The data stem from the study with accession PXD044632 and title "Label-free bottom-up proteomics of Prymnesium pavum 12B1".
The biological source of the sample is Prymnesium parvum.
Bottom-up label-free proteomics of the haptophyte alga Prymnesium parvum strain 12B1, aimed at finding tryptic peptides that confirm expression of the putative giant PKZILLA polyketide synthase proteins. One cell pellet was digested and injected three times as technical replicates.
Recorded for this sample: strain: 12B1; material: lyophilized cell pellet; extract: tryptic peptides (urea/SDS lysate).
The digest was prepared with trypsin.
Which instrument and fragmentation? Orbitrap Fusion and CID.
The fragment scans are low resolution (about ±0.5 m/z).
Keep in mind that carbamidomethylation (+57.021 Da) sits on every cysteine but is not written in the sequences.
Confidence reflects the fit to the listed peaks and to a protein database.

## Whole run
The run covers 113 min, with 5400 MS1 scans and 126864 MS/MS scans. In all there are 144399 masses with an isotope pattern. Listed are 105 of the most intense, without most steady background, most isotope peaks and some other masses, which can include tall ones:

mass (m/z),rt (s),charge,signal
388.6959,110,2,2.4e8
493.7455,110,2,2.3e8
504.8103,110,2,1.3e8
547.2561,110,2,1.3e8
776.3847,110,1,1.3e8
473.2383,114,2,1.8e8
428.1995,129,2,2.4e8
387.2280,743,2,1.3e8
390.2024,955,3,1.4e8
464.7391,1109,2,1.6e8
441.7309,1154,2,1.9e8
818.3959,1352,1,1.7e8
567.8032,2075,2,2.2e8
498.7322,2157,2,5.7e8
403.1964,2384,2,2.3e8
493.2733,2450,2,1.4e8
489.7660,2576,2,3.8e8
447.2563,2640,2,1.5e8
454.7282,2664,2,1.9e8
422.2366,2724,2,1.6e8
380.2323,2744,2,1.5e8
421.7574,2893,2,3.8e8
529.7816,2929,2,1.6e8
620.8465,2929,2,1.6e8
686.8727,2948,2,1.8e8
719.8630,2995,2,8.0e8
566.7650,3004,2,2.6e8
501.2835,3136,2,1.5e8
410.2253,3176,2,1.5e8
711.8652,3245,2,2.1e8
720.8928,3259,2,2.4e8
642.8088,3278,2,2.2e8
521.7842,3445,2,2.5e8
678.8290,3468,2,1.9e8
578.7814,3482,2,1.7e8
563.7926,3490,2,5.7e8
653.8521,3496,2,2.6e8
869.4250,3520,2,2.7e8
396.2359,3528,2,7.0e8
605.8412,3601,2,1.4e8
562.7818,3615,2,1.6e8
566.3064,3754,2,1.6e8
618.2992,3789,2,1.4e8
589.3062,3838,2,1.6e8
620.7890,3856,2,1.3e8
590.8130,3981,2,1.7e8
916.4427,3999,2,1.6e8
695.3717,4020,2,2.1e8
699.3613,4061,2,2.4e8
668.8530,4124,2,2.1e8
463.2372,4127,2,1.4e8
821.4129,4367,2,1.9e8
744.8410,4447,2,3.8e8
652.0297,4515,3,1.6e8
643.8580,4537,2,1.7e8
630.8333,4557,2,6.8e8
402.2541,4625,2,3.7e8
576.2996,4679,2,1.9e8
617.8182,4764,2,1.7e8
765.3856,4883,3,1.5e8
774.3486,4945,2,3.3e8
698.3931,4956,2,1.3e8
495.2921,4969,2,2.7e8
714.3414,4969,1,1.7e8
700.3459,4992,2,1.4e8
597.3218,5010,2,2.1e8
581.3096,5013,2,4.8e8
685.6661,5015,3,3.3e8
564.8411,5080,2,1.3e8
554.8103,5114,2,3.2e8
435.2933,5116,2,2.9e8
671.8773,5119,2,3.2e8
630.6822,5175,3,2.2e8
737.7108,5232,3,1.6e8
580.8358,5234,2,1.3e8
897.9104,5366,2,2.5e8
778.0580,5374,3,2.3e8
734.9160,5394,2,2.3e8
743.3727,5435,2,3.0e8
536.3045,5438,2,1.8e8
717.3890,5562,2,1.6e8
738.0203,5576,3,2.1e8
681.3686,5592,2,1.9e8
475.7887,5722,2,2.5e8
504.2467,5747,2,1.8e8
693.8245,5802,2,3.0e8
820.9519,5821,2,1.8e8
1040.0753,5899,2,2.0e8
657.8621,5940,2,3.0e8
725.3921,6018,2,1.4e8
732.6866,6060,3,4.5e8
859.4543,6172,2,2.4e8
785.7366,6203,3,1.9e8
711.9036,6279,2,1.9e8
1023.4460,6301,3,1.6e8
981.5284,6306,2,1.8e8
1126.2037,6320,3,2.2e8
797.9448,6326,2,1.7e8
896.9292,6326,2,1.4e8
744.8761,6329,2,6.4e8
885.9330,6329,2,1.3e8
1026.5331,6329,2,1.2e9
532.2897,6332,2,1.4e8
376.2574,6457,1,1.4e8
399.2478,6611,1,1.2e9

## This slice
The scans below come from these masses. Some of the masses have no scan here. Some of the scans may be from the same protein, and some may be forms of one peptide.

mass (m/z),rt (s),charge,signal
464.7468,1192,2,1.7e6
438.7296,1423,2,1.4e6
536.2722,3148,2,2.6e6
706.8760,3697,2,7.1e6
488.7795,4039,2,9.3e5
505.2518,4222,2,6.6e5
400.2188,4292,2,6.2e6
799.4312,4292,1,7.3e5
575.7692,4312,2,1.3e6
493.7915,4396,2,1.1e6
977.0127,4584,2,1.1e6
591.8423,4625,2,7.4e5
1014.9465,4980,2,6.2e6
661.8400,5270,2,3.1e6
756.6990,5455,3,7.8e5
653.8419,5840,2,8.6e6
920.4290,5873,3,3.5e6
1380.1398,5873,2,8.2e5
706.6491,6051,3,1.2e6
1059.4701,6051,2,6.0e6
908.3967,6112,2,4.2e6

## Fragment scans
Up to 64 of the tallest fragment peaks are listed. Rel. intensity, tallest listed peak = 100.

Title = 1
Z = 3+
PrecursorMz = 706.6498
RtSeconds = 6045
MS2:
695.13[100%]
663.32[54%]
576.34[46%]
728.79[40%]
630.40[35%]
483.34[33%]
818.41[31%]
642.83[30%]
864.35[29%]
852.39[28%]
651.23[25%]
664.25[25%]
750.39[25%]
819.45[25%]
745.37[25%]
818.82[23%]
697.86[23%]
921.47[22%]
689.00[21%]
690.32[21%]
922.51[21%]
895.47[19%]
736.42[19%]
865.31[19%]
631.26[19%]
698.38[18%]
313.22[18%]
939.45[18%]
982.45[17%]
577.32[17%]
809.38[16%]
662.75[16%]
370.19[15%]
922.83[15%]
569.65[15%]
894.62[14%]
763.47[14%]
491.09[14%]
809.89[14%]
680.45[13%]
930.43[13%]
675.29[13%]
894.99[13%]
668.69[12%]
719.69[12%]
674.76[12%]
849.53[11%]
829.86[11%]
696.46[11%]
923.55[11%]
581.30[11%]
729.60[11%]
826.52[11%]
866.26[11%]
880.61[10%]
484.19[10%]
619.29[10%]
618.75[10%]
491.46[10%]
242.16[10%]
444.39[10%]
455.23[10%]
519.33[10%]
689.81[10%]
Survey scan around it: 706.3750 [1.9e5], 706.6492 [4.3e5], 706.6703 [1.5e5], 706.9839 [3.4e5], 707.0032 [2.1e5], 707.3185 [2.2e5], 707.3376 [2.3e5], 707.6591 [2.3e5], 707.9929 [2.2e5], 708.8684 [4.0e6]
Best match: AGIAGLFGMYGSENSSGDEQK - near certain
Protein: Fructose-1,6-bisphosphatase, cytosolic (AB1Y20_002302, A0AB34JBB3)
Fragment annotation: 242.16 is b3; 313.22 is b4; 370.19 is b5; 483.34 is b6; 484.19 is b6 isotope; 491.46 is b10^2+; 519.33 is y4; 576.34 is y5; 577.32 is y5 isotope; 630.40 is b7; 631.26 is b7 isotope; 663.32 is y6; 664.25 is y6 isotope; 728.79 is b15^2+; 750.39 is y7; 818.41 is y15^2+ or b9; 864.35 is y8; 865.31 is y8 isotope

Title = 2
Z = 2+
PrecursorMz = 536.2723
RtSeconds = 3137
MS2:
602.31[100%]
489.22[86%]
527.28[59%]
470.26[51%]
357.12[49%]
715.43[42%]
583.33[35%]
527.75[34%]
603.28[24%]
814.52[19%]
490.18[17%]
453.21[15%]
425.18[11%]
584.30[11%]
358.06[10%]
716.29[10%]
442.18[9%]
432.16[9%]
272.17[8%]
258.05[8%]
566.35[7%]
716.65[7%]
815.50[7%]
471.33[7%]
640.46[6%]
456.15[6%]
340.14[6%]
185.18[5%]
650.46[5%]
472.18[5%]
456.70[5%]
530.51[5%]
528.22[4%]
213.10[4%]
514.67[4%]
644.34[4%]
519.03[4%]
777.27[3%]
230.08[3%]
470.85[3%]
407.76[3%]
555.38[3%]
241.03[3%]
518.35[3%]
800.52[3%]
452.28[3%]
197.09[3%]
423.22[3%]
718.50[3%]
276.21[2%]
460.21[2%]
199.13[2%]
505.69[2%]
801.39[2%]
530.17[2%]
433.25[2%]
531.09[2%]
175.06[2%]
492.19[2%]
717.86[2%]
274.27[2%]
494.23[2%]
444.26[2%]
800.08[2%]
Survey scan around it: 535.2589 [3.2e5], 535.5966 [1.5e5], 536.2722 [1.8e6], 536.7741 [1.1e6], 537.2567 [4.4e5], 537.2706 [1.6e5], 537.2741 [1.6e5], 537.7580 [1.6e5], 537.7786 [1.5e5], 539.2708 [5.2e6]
Best match: CPVILGCPR - near certain
Protein: Fructose-1,6-bisphosphatase, cytosolic (AB1Y20_002302, A0AB34JBB3)
Fragment annotation: 175.06 is y1; 230.08 is a2; 258.05 is b2; 272.17 is y2; 357.12 is b3; 358.06 is b3 isotope; 407.76 is y7^2+; 432.16 is y3; 433.25 is y3 isotope; 452.28 is b4-18; 453.21 is b4-17; 470.26 is b4; 489.22 is y4; 490.18 is y4 isotope; 527.28 is p-18^2+; 555.38 is a5; 583.33 is b5; 584.30 is b5 isotope; 602.31 is y5; 603.28 is y5 isotope; 640.46 is b6; 715.43 is y6; 716.29 is y6 isotope; 800.52 is b7; 814.52 is y7; 815.50 is y7 isotope

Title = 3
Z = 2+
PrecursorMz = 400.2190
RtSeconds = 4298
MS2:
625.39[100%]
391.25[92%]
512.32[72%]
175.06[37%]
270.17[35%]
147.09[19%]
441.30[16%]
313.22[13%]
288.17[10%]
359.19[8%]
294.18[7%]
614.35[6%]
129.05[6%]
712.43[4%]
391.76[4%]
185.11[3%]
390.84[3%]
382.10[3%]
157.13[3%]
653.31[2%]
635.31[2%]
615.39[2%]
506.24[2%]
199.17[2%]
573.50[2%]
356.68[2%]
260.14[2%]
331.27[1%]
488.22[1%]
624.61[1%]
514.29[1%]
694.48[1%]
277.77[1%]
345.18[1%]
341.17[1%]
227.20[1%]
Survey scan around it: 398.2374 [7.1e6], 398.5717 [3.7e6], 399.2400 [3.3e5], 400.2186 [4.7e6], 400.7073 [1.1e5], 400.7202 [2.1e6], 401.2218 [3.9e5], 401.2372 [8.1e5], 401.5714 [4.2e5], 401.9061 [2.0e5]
Best match: SSIAFFK - near certain
Protein: Fructose-1,6-bisphosphatase, cytosolic (AB1Y20_002302, A0AB34JBB3)
Fragment annotation: 129.05 is y1-18; 147.09 is y1 or a2; 157.13 is b2-18; 175.06 is b2; 270.17 is b3-18; 288.17 is b3; 294.18 is y2; 313.22 is y5^2+; 359.19 is b4; 391.25 is p-18^2+; 441.30 is y3; 506.24 is b5; 512.32 is y4; 625.39 is y5; 635.31 is b6-18; 653.31 is b6; 712.43 is y6

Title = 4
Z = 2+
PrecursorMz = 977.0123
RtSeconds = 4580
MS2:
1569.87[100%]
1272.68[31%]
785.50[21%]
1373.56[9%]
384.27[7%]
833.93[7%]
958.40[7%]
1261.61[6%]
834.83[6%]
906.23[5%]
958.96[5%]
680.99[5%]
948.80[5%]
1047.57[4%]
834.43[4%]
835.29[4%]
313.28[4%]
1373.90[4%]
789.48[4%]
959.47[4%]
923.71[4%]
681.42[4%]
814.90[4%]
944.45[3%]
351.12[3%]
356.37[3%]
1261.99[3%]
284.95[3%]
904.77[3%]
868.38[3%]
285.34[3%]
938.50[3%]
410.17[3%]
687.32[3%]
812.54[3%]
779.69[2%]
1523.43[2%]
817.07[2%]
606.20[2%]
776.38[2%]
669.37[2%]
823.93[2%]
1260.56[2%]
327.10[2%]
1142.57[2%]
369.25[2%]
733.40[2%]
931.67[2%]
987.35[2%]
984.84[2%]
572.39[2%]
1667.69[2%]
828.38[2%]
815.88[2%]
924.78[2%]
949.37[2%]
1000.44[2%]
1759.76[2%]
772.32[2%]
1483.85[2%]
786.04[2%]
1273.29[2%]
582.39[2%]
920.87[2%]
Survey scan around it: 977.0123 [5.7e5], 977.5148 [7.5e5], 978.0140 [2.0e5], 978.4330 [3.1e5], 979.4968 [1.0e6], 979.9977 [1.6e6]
Best match: AAAAVPVTPQPSSSDLLGGSK - very likely
Protein: Protein phosphatase inhibitor 2 (AB1Y20_019333, A0AB34JU71)
Fragment annotation: 285.34 is b4; 356.37 is a5; 384.27 is b5; 681.42 is b8; 687.32 is y14^2+; 776.38 is y8; 785.50 is y16^2+; 906.23 is y19^2+; 1047.57 is y11; 1272.68 is y13; 1373.56 is y14; 1569.87 is y16

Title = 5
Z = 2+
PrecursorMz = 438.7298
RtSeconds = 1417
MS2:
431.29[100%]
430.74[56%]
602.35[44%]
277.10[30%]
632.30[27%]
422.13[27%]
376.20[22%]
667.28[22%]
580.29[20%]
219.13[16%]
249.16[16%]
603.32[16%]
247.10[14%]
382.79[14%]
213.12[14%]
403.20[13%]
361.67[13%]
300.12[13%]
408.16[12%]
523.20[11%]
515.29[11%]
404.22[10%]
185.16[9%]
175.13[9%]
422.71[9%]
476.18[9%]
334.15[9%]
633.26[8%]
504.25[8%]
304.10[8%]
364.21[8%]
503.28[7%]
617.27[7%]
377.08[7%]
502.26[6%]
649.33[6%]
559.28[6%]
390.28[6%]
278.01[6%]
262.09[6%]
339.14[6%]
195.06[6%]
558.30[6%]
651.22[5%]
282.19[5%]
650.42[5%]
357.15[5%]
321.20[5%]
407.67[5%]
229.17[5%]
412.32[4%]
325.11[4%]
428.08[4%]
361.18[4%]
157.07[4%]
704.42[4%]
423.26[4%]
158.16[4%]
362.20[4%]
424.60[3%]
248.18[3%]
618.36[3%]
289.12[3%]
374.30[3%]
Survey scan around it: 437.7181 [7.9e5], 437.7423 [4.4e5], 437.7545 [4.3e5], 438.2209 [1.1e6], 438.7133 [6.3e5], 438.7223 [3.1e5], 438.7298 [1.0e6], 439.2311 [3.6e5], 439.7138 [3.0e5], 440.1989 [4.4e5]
Best match: unidentified

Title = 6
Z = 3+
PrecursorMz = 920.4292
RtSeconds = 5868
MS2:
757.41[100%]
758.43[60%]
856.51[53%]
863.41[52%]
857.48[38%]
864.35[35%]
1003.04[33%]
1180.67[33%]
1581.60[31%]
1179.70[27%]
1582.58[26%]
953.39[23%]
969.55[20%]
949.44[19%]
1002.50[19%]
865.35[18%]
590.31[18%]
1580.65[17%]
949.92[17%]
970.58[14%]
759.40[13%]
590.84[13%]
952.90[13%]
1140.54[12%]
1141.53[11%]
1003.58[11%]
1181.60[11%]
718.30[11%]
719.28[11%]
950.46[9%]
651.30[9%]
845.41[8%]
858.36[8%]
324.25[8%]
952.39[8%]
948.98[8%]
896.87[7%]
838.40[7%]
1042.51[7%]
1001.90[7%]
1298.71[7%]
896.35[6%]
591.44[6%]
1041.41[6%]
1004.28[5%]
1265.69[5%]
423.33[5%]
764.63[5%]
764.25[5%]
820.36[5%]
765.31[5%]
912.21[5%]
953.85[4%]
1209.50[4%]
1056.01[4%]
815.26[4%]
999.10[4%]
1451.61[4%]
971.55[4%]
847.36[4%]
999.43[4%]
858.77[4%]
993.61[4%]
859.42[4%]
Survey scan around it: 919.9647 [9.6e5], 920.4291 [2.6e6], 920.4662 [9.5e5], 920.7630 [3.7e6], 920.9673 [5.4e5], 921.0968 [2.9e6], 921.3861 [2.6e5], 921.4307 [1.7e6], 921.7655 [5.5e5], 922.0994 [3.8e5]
Best match: SGSCCVLVSEENEEPIIVPEEVAGR - very likely
Protein: Fructose-1,6-bisphosphatase, cytosolic (AB1Y20_002302, A0AB34JBB3)
Fragment annotation: 590.31 is y11^2+; 651.30 is b6; 757.41 is y7; 758.43 is y7 isotope; 764.25 is b7; 838.40 is y8-18; 845.41 is b8-18; 856.51 is y8; 857.48 is y8 isotope; 863.41 is b8; 864.35 is b8 isotope; 949.44 is y17^2+; 952.90 is b17^2+; 969.55 is y9; 970.58 is y9 isotope; 1001.90 is b18^2+; 1179.70 is y11; 1451.61 is b13; 1580.65 is b14

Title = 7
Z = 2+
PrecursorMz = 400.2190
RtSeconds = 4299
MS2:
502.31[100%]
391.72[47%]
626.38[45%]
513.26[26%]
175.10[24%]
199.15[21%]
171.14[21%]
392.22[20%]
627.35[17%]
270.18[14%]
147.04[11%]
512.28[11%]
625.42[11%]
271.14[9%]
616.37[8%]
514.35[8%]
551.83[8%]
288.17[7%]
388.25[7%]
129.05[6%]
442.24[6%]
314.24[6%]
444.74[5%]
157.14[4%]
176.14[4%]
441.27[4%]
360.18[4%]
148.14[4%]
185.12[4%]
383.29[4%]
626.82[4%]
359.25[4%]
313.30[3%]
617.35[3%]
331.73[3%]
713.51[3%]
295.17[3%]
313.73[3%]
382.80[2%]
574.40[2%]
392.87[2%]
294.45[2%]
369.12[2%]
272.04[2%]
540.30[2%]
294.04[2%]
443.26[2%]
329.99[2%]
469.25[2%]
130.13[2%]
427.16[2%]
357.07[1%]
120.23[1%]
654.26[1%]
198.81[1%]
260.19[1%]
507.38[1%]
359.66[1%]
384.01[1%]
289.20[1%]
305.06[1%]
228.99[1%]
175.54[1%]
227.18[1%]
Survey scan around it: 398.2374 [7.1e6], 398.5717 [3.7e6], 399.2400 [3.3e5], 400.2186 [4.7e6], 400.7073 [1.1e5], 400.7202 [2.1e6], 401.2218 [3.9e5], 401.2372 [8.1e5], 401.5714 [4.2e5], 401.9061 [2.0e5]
Same precursor as scan 3 and at about the same time. The peaks in common include that scan's b2, b3, b4, y3, y4, y5 and y5^2+.
Best match: SSIAFFK - near certain
Protein: Fructose-1,6-bisphosphatase, cytosolic (AB1Y20_002302, A0AB34JBB3)
Fragment annotation: 129.05 is y1-18; 147.04 is a2 or y1; 157.14 is b2-18; 175.10 is b2; 270.18 is b3-18; 288.17 is b3; 313.30 is y5^2+; 359.25 is b4; 441.27 is y3; 512.28 is y4; 625.42 is y5

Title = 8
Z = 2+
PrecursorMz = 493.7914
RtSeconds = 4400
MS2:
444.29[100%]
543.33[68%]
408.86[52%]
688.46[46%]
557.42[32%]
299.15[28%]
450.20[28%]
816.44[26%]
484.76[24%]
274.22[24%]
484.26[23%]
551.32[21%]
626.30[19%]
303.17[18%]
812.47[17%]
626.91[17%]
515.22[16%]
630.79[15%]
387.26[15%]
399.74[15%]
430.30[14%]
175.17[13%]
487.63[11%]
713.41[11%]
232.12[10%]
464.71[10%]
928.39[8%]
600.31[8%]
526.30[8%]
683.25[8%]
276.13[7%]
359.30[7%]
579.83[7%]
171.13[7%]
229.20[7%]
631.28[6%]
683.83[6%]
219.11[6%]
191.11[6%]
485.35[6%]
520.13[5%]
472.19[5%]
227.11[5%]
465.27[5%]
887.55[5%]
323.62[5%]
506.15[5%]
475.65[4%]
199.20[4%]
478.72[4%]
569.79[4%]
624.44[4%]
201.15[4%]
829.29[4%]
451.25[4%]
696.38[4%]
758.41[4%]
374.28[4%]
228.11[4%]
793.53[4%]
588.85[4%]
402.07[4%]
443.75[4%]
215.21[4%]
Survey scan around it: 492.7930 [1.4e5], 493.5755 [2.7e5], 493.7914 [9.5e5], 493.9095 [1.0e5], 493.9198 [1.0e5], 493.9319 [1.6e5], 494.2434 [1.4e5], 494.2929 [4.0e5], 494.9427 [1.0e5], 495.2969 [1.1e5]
Best match: VAQMLGLVR - near certain
Protein: Nuclear protein localization protein 4 homolog (AB1Y20_017399, A0AB34JLH6)
Fragment annotation: 171.13 is b2; 175.17 is y1; 274.22 is y2; 299.15 is b3; 387.26 is y3; 408.86 is y7^2+; 430.30 is b4; 444.29 is y4; 484.76 is p-18^2+; 526.30 is b5-17; 543.33 is b5; 557.42 is y5; 600.31 is b6; 688.46 is y6; 696.38 is b7-17; 713.41 is b7; 812.47 is b8; 816.44 is y7; 887.55 is y8

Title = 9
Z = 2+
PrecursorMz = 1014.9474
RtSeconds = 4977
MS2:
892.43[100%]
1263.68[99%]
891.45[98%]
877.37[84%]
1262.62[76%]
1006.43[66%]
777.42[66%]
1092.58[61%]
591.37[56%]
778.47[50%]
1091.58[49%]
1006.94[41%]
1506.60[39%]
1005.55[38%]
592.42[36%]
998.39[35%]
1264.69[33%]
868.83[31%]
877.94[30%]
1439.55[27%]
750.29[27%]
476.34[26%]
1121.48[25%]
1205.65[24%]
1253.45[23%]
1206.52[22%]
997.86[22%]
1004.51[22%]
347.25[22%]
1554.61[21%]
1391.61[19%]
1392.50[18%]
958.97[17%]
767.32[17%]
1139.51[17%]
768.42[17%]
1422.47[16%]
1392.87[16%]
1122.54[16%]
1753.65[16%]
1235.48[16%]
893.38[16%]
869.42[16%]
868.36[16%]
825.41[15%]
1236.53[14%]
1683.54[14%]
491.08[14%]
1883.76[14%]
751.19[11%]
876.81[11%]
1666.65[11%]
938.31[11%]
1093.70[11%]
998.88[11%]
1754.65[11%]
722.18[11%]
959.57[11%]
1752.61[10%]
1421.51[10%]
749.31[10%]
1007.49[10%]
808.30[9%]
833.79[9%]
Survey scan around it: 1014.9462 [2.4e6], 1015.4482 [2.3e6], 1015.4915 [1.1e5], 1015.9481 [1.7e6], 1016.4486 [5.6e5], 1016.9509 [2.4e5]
Best match: IYSCNEGNSLNWDESIK - near certain
Protein: Fructose-1,6-bisphosphatase, cytosolic (AB1Y20_002302, A0AB34JBB3)
Fragment annotation: 347.25 is y3; 476.34 is y4; 591.37 is y5; 749.31 is b6-18; 750.29 is b6-17; 751.19 is b6-17 isotope; 767.32 is b6; 777.42 is y6; 877.37 is y15^2+; 891.45 is y7; 938.31 is b8; 1004.51 is y8; 1005.55 is p-18^2+; 1006.94 is p-17^2+; 1091.58 is y9; 1121.48 is b10-17; 1122.54 is b10-17 isotope; 1205.65 is y10; 1206.52 is y10 isotope; 1235.48 is b11-17; 1236.53 is b11-17 isotope; 1262.62 is y11; 1391.61 is y12; 1392.50 is y12 isotope

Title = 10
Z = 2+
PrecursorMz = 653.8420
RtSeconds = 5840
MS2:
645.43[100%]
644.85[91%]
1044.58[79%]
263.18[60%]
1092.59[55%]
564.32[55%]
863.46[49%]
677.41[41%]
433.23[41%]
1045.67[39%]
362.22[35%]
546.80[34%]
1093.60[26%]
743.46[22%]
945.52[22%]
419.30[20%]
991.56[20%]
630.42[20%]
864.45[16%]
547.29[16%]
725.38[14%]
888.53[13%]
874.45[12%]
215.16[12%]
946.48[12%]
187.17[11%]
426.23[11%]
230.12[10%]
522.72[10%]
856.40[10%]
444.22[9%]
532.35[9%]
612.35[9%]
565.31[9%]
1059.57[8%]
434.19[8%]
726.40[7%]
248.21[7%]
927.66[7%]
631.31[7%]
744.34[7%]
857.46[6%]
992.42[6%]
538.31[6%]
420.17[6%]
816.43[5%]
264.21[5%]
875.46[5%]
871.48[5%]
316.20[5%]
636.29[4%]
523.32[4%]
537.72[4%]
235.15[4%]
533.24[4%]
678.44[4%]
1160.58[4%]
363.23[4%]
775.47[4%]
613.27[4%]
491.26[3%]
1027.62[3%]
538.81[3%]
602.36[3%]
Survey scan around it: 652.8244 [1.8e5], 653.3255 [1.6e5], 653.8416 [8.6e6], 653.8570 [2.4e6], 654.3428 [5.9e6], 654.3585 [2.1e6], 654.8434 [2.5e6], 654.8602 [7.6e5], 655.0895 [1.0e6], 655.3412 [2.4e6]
Best match: TLTQWLMANTK - near certain
Protein: Fructose-1,6-bisphosphatase, cytosolic (AB1Y20_002302, A0AB34JBB3)
Fragment annotation: 187.17 is a2; 215.16 is b2; 230.12 is y2-18; 248.21 is y2; 316.20 is b3; 362.22 is y3; 363.23 is y3 isotope; 426.23 is b4-18; 433.23 is y4; 434.19 is y4 isotope; 444.22 is b4; 546.80 is y9^2+; 564.32 is y5; 565.31 is y5 isotope; 602.36 is a5; 612.35 is b5-18; 630.42 is b5; 631.31 is b5 isotope; 644.85 is p-18^2+; 677.41 is y6; 678.44 is y6 isotope; 725.38 is b6-18; 743.46 is b6; 744.34 is b6 isotope; 856.40 is b7-18; 863.46 is y7; 864.45 is y7 isotope; 874.45 is b7; 875.46 is b7 isotope; 927.66 is b8-18; 945.52 is b8; 946.48 is b8 isotope; 991.56 is y8; 992.42 is y8 isotope; 1059.57 is b9; 1092.59 is y9; 1093.60 is y9 isotope; 1160.58 is b10

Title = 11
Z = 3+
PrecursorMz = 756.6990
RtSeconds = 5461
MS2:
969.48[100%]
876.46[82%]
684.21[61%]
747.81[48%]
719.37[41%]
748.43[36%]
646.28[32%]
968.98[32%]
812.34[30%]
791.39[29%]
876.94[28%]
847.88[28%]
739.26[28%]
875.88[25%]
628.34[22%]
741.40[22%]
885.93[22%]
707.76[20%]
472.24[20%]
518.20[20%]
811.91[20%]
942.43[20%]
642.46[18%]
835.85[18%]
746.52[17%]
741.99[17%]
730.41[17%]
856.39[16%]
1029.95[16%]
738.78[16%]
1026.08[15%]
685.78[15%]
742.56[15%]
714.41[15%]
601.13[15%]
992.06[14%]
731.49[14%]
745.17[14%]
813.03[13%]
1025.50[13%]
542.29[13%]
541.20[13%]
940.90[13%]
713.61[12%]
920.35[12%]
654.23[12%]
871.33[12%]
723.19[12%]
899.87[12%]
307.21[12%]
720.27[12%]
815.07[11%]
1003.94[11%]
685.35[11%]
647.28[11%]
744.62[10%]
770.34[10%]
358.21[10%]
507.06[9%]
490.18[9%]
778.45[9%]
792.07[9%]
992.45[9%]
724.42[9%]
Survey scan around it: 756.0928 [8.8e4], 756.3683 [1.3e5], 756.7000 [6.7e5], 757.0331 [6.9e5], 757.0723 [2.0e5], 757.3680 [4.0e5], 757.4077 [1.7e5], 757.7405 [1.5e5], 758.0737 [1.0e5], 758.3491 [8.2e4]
Best match: FAIGEGALPSNELLHPDAECK - near certain
Protein: C-type lectin domain-containing protein (AB1Y20_011435, A0AB34IPJ6)
Fragment annotation: 307.21 is y2; 472.24 is b10^2+; 490.18 is y4-17 or a5; 507.06 is y4; 518.20 is b5; 628.34 is b7-18; 646.28 is b7; 647.28 is b7 isotope; 684.21 is y19^3+; 719.37 is y6; 720.27 is y6 isotope; 741.40 is b8-18; 811.91 is y14^2+; 856.39 is y7 or b9; 875.88 is y16^2+; 968.98 is y18^2+; 969.48 is y8; 1025.50 is y19^2+

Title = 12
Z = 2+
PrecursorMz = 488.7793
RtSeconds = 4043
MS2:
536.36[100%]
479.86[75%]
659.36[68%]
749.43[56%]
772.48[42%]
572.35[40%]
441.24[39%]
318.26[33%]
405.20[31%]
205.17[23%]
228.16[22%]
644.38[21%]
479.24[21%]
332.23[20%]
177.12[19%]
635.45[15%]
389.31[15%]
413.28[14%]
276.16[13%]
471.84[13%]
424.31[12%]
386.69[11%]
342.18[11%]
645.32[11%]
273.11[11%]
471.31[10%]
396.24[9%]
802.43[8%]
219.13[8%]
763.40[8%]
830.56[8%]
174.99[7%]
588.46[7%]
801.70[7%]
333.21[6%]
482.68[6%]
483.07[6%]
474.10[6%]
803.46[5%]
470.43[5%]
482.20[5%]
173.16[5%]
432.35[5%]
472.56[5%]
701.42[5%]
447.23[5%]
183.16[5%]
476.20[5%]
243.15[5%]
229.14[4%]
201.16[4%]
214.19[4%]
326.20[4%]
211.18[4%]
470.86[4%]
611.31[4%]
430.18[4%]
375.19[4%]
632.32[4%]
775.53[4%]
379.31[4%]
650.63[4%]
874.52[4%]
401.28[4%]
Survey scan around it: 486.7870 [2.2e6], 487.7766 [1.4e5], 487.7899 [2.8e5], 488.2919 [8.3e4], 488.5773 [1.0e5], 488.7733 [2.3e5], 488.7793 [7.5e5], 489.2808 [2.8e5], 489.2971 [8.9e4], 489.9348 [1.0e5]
Best match: LNNVFLTR - near certain
Protein: Signal recognition particle 9 kDa protein (AB1Y20_014166, A0AB34IED8)
Fragment annotation: 174.99 is y1; 211.18 is b2-17; 228.16 is b2; 276.16 is y2; 318.26 is y5^2+; 342.18 is b3; 375.19 is y6^2+; 389.31 is y3; 413.28 is a4; 424.31 is b4-17; 432.35 is y7^2+; 441.24 is b4; 479.86 is p-18^2+; 536.36 is y4; 588.46 is b5; 635.45 is y5; 701.42 is b6; 749.43 is y6; 802.43 is b7

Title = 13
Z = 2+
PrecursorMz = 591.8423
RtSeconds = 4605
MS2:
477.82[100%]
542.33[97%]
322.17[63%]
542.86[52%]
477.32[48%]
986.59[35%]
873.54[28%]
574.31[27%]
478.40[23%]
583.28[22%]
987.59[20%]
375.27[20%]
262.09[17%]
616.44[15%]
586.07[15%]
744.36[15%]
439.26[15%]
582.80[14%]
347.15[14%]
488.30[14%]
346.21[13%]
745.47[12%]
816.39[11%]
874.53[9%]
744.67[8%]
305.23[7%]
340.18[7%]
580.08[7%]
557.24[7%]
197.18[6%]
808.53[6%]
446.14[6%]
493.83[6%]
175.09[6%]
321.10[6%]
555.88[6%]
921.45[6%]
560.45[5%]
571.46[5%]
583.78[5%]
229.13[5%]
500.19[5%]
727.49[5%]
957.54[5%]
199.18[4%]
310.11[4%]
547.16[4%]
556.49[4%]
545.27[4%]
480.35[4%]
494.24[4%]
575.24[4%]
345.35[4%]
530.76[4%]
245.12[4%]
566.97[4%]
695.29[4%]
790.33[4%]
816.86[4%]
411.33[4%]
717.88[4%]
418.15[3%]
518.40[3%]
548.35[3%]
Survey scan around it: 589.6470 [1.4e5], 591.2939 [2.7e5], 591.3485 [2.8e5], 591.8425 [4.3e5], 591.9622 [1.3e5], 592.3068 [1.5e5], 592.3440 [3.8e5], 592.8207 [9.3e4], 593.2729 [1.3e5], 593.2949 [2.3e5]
Best match: VPLEQQLLSR - near certain
Protein: Nuclear protein localization protein 4 homolog (AB1Y20_017399, A0AB34JLH6)
Fragment annotation: 175.09 is y1; 197.18 is b2; 245.12 is y2-17; 262.09 is y2; 375.27 is y3; 411.33 is a4; 439.26 is b4; 488.30 is y4; 493.83 is y8^2+; 542.33 is y9^2+; 582.80 is p-18^2+; 616.44 is y5; 727.49 is y6-17; 744.36 is y6; 808.53 is b7; 873.54 is y7; 874.53 is y7 isotope; 986.59 is y8; 987.59 is y8 isotope

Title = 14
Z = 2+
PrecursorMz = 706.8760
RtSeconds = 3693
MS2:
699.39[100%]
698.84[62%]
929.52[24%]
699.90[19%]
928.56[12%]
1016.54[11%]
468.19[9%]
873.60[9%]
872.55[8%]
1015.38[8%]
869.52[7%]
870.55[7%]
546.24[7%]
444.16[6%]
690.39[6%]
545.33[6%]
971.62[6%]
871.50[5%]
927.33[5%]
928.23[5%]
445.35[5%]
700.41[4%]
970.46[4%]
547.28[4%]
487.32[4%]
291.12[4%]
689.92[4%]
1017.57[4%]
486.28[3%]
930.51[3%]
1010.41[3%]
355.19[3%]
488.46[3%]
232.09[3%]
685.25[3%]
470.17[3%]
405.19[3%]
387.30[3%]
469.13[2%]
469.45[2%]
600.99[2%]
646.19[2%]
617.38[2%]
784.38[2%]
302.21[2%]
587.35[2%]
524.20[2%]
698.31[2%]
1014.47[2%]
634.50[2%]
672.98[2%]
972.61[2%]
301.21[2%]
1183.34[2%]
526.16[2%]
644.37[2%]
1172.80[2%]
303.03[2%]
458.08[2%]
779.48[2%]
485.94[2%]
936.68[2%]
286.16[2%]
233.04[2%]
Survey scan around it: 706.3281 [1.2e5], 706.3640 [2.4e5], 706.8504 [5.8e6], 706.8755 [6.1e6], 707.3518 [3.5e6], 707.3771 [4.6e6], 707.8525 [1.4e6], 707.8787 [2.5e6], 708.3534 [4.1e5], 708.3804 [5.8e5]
Best match: no reliable match

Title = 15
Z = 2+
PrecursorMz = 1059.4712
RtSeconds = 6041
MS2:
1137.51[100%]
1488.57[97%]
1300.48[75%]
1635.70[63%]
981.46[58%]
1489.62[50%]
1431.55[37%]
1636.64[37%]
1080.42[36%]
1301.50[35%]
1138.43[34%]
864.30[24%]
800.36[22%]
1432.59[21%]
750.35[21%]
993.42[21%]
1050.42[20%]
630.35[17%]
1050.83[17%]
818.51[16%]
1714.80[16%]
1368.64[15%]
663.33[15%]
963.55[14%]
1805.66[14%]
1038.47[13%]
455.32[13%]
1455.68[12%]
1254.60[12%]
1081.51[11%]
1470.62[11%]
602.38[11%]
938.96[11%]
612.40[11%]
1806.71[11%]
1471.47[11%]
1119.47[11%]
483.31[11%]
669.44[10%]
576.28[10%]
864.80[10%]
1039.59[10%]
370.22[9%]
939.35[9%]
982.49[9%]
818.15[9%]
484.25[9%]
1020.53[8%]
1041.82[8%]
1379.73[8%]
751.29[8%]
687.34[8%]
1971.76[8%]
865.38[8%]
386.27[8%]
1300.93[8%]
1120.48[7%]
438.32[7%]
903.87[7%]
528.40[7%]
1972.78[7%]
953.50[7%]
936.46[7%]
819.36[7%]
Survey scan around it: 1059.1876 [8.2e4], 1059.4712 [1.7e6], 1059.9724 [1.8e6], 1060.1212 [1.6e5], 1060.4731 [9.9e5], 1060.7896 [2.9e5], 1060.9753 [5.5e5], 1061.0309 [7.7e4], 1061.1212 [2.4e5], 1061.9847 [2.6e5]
Same neutral mass as scan 1, in a different charge state and at about the same time. Recurring here: that scan's b5, b6, b7, y5, y6, y7 and y8.
Best match: AGIAGLFGMYGSENSSGDEQK - near certain
Protein: Fructose-1,6-bisphosphatase, cytosolic (AB1Y20_002302, A0AB34JBB3)
Fragment annotation: 370.22 is b5; 386.27 is y3-18; 455.32 is a6; 483.31 is b6; 576.28 is y5; 602.38 is a7; 612.40 is b7-18; 630.35 is b7; 663.33 is y6; 669.44 is b8-18; 687.34 is b8; 750.35 is y7; 751.29 is y7 isotope; 800.36 is b9-18; 818.51 is b9 or y15^2+; 864.30 is y8; 903.87 is y17^2+; 938.96 is y18^2+; 953.50 is a10; 963.55 is b10-18; 981.46 is b10; 982.49 is b10 isotope; 993.42 is y9; 1020.53 is b11-18; 1038.47 is b11; 1039.59 is b11 isotope; 1050.42 is p-18^2+; 1080.42 is y10; 1081.51 is y10 isotope; 1119.47 is y11-18; 1137.51 is y11; 1138.43 is y11 isotope; 1254.60 is b13; 1300.48 is y12; 1368.64 is b14; 1431.55 is y13; 1432.59 is y13 isotope; 1455.68 is b15; 1470.62 is y14-18; 1471.47 is y14-18 isotope; 1488.57 is y14; 1489.62 is y14 isotope; 1635.70 is y15; 1636.64 is y15 isotope; 1714.80 is b18; 1805.66 is y17; 1806.71 is y17 isotope; 1971.76 is b20

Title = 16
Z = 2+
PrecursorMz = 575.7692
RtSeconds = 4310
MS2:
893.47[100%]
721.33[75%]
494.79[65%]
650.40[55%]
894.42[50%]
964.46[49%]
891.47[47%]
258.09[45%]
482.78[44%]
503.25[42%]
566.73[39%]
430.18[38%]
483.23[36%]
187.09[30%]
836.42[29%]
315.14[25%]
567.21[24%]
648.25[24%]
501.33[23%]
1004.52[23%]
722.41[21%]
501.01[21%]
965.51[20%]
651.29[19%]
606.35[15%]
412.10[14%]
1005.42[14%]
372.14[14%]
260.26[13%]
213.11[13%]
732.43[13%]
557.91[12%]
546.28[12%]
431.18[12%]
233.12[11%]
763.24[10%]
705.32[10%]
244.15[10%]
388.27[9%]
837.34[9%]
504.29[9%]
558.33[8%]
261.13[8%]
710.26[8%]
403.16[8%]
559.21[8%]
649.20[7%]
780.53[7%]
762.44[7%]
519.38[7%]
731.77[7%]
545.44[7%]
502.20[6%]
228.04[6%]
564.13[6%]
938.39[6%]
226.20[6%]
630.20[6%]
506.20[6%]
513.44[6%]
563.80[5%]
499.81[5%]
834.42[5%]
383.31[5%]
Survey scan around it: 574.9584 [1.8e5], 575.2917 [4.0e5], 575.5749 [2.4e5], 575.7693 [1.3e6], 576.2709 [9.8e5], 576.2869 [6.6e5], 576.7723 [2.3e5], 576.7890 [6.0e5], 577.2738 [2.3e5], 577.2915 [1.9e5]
Best match: DAAGDAFDQLK - near certain
Protein: PS II complex 12 kDa extrinsic protein (AB1Y20_003312, A0AB34JB79)
Fragment annotation: 187.09 is b2; 258.09 is b3; 260.26 is y2; 315.14 is b4; 388.27 is y3; 412.10 is b5-18; 430.18 is b5; 431.18 is b5 isotope; 482.78 is y9^2+; 501.33 is b6; 502.20 is b6 isotope; 503.25 is y4; 504.29 is y4 isotope; 566.73 is p-18^2+; 630.20 is b7-18; 648.25 is b7; 649.20 is b7 isotope; 650.40 is y5; 651.29 is y5 isotope; 721.33 is y6; 722.41 is y6 isotope; 763.24 is b8; 836.42 is y7; 837.34 is y7 isotope; 891.47 is b9; 893.47 is y8; 894.42 is y8 isotope; 964.46 is y9; 965.51 is y9 isotope; 1004.52 is b10; 1005.42 is b10 isotope

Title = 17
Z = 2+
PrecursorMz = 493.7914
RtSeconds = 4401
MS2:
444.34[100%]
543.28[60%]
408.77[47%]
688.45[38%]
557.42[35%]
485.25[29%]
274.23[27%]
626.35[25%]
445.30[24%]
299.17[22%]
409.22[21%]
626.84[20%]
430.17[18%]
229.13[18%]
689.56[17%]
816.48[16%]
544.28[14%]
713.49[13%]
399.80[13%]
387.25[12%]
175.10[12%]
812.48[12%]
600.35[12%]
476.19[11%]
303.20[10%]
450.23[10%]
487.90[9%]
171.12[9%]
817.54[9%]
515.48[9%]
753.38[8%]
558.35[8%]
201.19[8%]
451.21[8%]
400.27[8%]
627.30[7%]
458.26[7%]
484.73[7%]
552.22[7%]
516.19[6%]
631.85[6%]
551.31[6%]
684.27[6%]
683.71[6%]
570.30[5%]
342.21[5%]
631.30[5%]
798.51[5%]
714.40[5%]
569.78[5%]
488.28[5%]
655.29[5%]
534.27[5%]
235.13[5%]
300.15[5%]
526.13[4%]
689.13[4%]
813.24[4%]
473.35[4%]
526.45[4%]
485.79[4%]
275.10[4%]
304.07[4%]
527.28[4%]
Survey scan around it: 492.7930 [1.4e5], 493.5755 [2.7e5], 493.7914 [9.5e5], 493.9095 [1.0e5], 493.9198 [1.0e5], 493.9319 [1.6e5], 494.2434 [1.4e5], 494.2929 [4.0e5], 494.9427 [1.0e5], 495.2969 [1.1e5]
Same precursor as scan 8 and at about the same time. Shared peaks include scan 8's y1, y2, y3, y4, y5, y6, y7 and y7^2+.
Best match: VAQMLGLVR - near certain
Protein: Nuclear protein localization protein 4 homolog (AB1Y20_017399, A0AB34JLH6)
Fragment annotation: 171.12 is b2; 175.10 is y1; 274.23 is y2; 299.17 is b3; 387.25 is y3; 408.77 is y7^2+; 430.17 is b4; 444.34 is y4; 445.30 is y4 isotope; 543.28 is b5; 544.28 is b5 isotope; 557.42 is y5; 558.35 is y5 isotope; 600.35 is b6; 688.45 is y6; 713.49 is b7; 714.40 is b7 isotope; 798.51 is y7-18; 812.48 is b8; 816.48 is y7; 817.54 is y7 isotope

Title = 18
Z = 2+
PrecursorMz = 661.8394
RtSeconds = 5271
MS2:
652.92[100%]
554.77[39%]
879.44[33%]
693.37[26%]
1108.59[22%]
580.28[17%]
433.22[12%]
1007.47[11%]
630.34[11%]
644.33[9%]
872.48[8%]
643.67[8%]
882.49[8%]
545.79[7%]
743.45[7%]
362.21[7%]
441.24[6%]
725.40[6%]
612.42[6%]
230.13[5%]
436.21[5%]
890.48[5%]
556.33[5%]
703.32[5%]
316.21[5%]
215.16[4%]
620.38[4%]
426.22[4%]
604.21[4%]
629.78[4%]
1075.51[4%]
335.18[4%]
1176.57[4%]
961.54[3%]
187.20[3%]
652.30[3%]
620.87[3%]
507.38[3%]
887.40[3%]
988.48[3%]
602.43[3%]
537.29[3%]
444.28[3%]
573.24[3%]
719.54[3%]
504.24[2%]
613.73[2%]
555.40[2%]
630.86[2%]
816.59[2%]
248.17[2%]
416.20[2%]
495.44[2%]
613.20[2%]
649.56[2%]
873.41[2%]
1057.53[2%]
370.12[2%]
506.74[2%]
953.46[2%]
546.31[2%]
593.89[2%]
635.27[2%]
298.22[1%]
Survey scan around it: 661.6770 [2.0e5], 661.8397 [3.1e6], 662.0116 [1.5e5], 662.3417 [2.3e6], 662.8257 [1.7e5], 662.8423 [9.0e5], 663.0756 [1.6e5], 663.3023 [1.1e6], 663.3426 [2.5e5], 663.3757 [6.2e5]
Against scan 10, the neutral mass is about 15.99 Da heavier. Shared peaks include scan 10's b2, b3, b4, b5, b6, y2, y3 and y4. Shifted by that mass: that scan's b7 to 890.48, b8 to 961.54, b9 to 1075.51, b10 to 1176.57, y5 to 580.28.
Best match: TLTQWLM[+15.9949]ANTK - near certain
Protein: Fructose-1,6-bisphosphatase, cytosolic (AB1Y20_002302, A0AB34JBB3)
Fragment annotation: 187.20 is a2; 215.16 is b2; 230.13 is y2-18; 248.17 is y2; 298.22 is b3-18; 316.21 is b3; 362.21 is y3; 426.22 is b4-18; 433.22 is y4; 444.28 is b4; 504.24 is y8^2+; 554.77 is y9^2+; 580.28 is y5; 612.42 is b5-18; 630.34 is b5; 652.92 is p-18^2+; 693.37 is y6; 725.40 is b6-18; 743.45 is b6; 872.48 is b7-18; 879.44 is y7; 890.48 is b7; 961.54 is b8; 1007.47 is y8; 1057.53 is b9-18; 1075.51 is b9; 1108.59 is y9; 1176.57 is b10

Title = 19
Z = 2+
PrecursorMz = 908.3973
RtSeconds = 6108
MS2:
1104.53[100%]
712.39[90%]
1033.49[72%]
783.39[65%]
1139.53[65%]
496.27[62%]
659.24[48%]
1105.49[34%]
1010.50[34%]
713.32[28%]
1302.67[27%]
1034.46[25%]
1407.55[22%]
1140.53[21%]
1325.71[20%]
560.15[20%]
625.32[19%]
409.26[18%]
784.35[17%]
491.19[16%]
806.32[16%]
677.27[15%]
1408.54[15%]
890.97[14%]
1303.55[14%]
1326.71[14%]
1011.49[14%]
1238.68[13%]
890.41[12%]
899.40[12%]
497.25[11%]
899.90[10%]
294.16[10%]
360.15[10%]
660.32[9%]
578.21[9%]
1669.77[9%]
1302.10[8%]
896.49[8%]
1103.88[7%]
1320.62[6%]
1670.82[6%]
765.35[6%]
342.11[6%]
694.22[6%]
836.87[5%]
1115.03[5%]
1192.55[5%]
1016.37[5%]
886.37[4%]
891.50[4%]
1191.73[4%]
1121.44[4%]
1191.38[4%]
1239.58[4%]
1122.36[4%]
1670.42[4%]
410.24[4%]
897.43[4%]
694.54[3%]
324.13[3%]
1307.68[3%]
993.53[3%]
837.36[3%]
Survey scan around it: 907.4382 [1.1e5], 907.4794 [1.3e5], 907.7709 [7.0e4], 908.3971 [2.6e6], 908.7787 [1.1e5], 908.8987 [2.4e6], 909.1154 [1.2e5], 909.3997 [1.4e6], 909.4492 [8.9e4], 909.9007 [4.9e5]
Best match: [+42.0106]-TSEMSVENIASESDFK - near certain
Protein: Fructose-1,6-bisphosphatase, cytosolic (AB1Y20_002302, A0AB34JBB3)
Fragment annotation: 294.16 is y2; 342.11 is b3-18; 360.15 is b3; 409.26 is y3; 410.24 is y3 isotope; 491.19 is b4; 496.27 is y4; 497.25 is y4 isotope; 560.15 is b5-18; 578.21 is b5; 625.32 is y5; 659.24 is b6-18; 660.32 is b6-18 isotope; 677.27 is b6; 712.39 is y6; 713.32 is y6 isotope; 765.35 is y7-18; 783.39 is y7; 784.35 is y7 isotope; 806.32 is b7; 836.87 is y15^2+; 896.49 is y8; 897.43 is y8 isotope; 899.40 is p-18^2+; 993.53 is y9-17; 1010.50 is y9; 1011.49 is y9 isotope; 1016.37 is b9-17; 1033.49 is b9; 1034.46 is b9 isotope; 1104.53 is b10; 1105.49 is b10 isotope; 1121.44 is y10-18; 1139.53 is y10; 1140.53 is y10 isotope; 1191.73 is b11; 1238.68 is y11; 1239.58 is y11 isotope; 1302.67 is b12-18; 1307.68 is y12-18; 1320.62 is b12; 1325.71 is y12; 1326.71 is y12 isotope; 1407.55 is b13; 1408.54 is b13 isotope; 1669.77 is b15

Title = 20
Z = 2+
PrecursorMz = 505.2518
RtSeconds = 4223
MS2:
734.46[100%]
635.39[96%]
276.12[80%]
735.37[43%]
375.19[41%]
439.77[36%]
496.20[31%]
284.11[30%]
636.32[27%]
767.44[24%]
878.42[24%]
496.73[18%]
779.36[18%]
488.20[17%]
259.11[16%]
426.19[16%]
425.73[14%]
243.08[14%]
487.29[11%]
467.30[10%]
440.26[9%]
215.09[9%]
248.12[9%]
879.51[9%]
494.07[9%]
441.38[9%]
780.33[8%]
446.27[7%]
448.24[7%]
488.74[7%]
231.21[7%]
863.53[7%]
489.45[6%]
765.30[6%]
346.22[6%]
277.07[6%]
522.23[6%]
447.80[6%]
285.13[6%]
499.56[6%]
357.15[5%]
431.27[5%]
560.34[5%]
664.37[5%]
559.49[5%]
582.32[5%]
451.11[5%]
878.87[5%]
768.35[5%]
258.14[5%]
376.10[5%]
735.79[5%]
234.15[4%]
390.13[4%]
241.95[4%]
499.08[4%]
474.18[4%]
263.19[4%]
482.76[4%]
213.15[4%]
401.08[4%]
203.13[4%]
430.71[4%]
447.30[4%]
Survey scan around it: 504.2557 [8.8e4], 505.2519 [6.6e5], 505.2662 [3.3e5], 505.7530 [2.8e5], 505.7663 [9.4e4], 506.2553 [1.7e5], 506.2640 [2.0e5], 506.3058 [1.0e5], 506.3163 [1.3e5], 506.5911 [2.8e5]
Best match: DCVFLVEK - near certain
Protein: Nuclear protein localization protein 4 homolog (AB1Y20_017399, A0AB34JLH6)
Fragment annotation: 248.12 is a2; 259.11 is y2-17; 276.12 is y2 or b2; 375.19 is b3 or y3; 447.80 is y7^2+; 488.20 is y4; 496.20 is p-18^2+; 522.23 is b4; 635.39 is y5; 636.32 is y5 isotope; 734.46 is y6; 735.37 is y6 isotope; 863.53 is b7

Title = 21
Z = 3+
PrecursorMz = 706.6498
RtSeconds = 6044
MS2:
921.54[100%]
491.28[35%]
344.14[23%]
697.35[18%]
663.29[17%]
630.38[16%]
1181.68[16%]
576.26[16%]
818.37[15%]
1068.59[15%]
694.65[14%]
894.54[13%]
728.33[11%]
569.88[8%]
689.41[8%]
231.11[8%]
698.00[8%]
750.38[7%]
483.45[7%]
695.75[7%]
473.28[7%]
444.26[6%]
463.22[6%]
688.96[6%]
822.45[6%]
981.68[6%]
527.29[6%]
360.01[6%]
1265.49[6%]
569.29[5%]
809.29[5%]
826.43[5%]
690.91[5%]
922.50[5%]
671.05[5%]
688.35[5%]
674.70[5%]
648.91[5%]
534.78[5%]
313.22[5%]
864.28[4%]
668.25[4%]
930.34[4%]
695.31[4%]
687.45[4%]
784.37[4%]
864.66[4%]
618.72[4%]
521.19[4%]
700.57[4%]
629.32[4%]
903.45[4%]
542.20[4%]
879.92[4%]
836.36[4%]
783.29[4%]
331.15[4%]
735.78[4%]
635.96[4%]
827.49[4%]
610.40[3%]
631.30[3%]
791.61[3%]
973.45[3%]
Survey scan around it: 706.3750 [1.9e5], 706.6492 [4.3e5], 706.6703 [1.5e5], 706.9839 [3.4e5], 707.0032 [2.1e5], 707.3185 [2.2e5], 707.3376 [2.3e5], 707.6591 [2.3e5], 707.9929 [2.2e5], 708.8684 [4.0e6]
The same precursor as scan 1 and at about the same time. Recurring here: that scan's b4, b6, b7, b10^2+, b15^2+, y5, y6 and y7.
Best match: AGIAGLFGMYGSENSSGDEQK - near certain
Protein: Fructose-1,6-bisphosphatase, cytosolic (AB1Y20_002302, A0AB34JBB3)
Fragment annotation: 313.22 is b4; 344.14 is b8^2+; 483.45 is b6; 491.28 is b10^2+; 569.29 is y11^2+; 576.26 is y5; 630.38 is b7; 631.30 is b7 isotope; 663.29 is y6; 687.45 is b8; 728.33 is b15^2+; 750.38 is y7; 818.37 is y15^2+ or b9; 894.54 is y17-18^2+; 903.45 is y17^2+

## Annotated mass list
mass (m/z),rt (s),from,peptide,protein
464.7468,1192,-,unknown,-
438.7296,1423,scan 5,unknown,-
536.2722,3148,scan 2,CPVILGCPR,"Fructose-1,6-bisphosphatase, cytosolic (A0AB34JBB3)"
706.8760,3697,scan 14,unknown,-
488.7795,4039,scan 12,LNNVFLTR,Signal recognition particle 9 kDa protein (A0AB34IED8)
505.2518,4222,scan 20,DCVFLVEK,Nuclear protein localization protein 4 homolog (A0AB34JLH6)
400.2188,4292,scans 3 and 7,SSIAFFK,"Fructose-1,6-bisphosphatase, cytosolic (A0AB34JBB3)"
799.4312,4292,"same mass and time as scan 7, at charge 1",SSIAFFK,"Fructose-1,6-bisphosphatase, cytosolic (A0AB34JBB3)"
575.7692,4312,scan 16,DAAGDAFDQLK,PS II complex 12 kDa extrinsic protein (A0AB34JB79)
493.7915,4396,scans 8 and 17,VAQMLGLVR,Nuclear protein localization protein 4 homolog (A0AB34JLH6)
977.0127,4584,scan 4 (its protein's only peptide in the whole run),AAAAVPVTPQPSSSDLLGGSK,Protein phosphatase inhibitor 2 (A0AB34JU71) (rests on one peptide)
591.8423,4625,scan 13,VPLEQQLLSR,Nuclear protein localization protein 4 homolog (A0AB34JLH6)
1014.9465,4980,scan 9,IYSCNEGNSLNWDESIK,"Fructose-1,6-bisphosphatase, cytosolic (A0AB34JBB3)"
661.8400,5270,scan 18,TLTQWLM[+15.9949]ANTK,"Fructose-1,6-bisphosphatase, cytosolic (A0AB34JBB3)"
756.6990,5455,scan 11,FAIGEGALPSNELLHPDAECK,C-type lectin domain-containing protein (A0AB34IPJ6)
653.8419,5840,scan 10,TLTQWLMANTK,"Fructose-1,6-bisphosphatase, cytosolic (A0AB34JBB3)"
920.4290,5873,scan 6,SGSCCVLVSEENEEPIIVPEEVAGR,"Fructose-1,6-bisphosphatase, cytosolic (A0AB34JBB3)"
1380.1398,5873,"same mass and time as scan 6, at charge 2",SGSCCVLVSEENEEPIIVPEEVAGR,"Fructose-1,6-bisphosphatase, cytosolic (A0AB34JBB3)"
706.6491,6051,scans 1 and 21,AGIAGLFGMYGSENSSGDEQK,"Fructose-1,6-bisphosphatase, cytosolic (A0AB34JBB3)"
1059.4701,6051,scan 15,AGIAGLFGMYGSENSSGDEQK,"Fructose-1,6-bisphosphatase, cytosolic (A0AB34JBB3)"
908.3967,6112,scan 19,[+42.0106]-TSEMSVENIASESDFK,"Fructose-1,6-bisphosphatase, cytosolic (A0AB34JBB3)"

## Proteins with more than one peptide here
- Scans 1, 2, 3, 6, 7, 9, 10, 15, 18, 19 and 21: 7 peptides of Fructose-1,6-bisphosphatase, cytosolic (AB1Y20_002302, A0AB34JBB3). These scans cover residues 2-28, 53-73, 90-114, 214-237 and 320-328 of its 341 residues.
- Scans 8, 13, 17 and 20: 3 peptides of Nuclear protein localization protein 4 homolog (AB1Y20_017399, A0AB34JLH6). These scans cover residues 36-45, 217-225 and 319-326 of its 436 residues.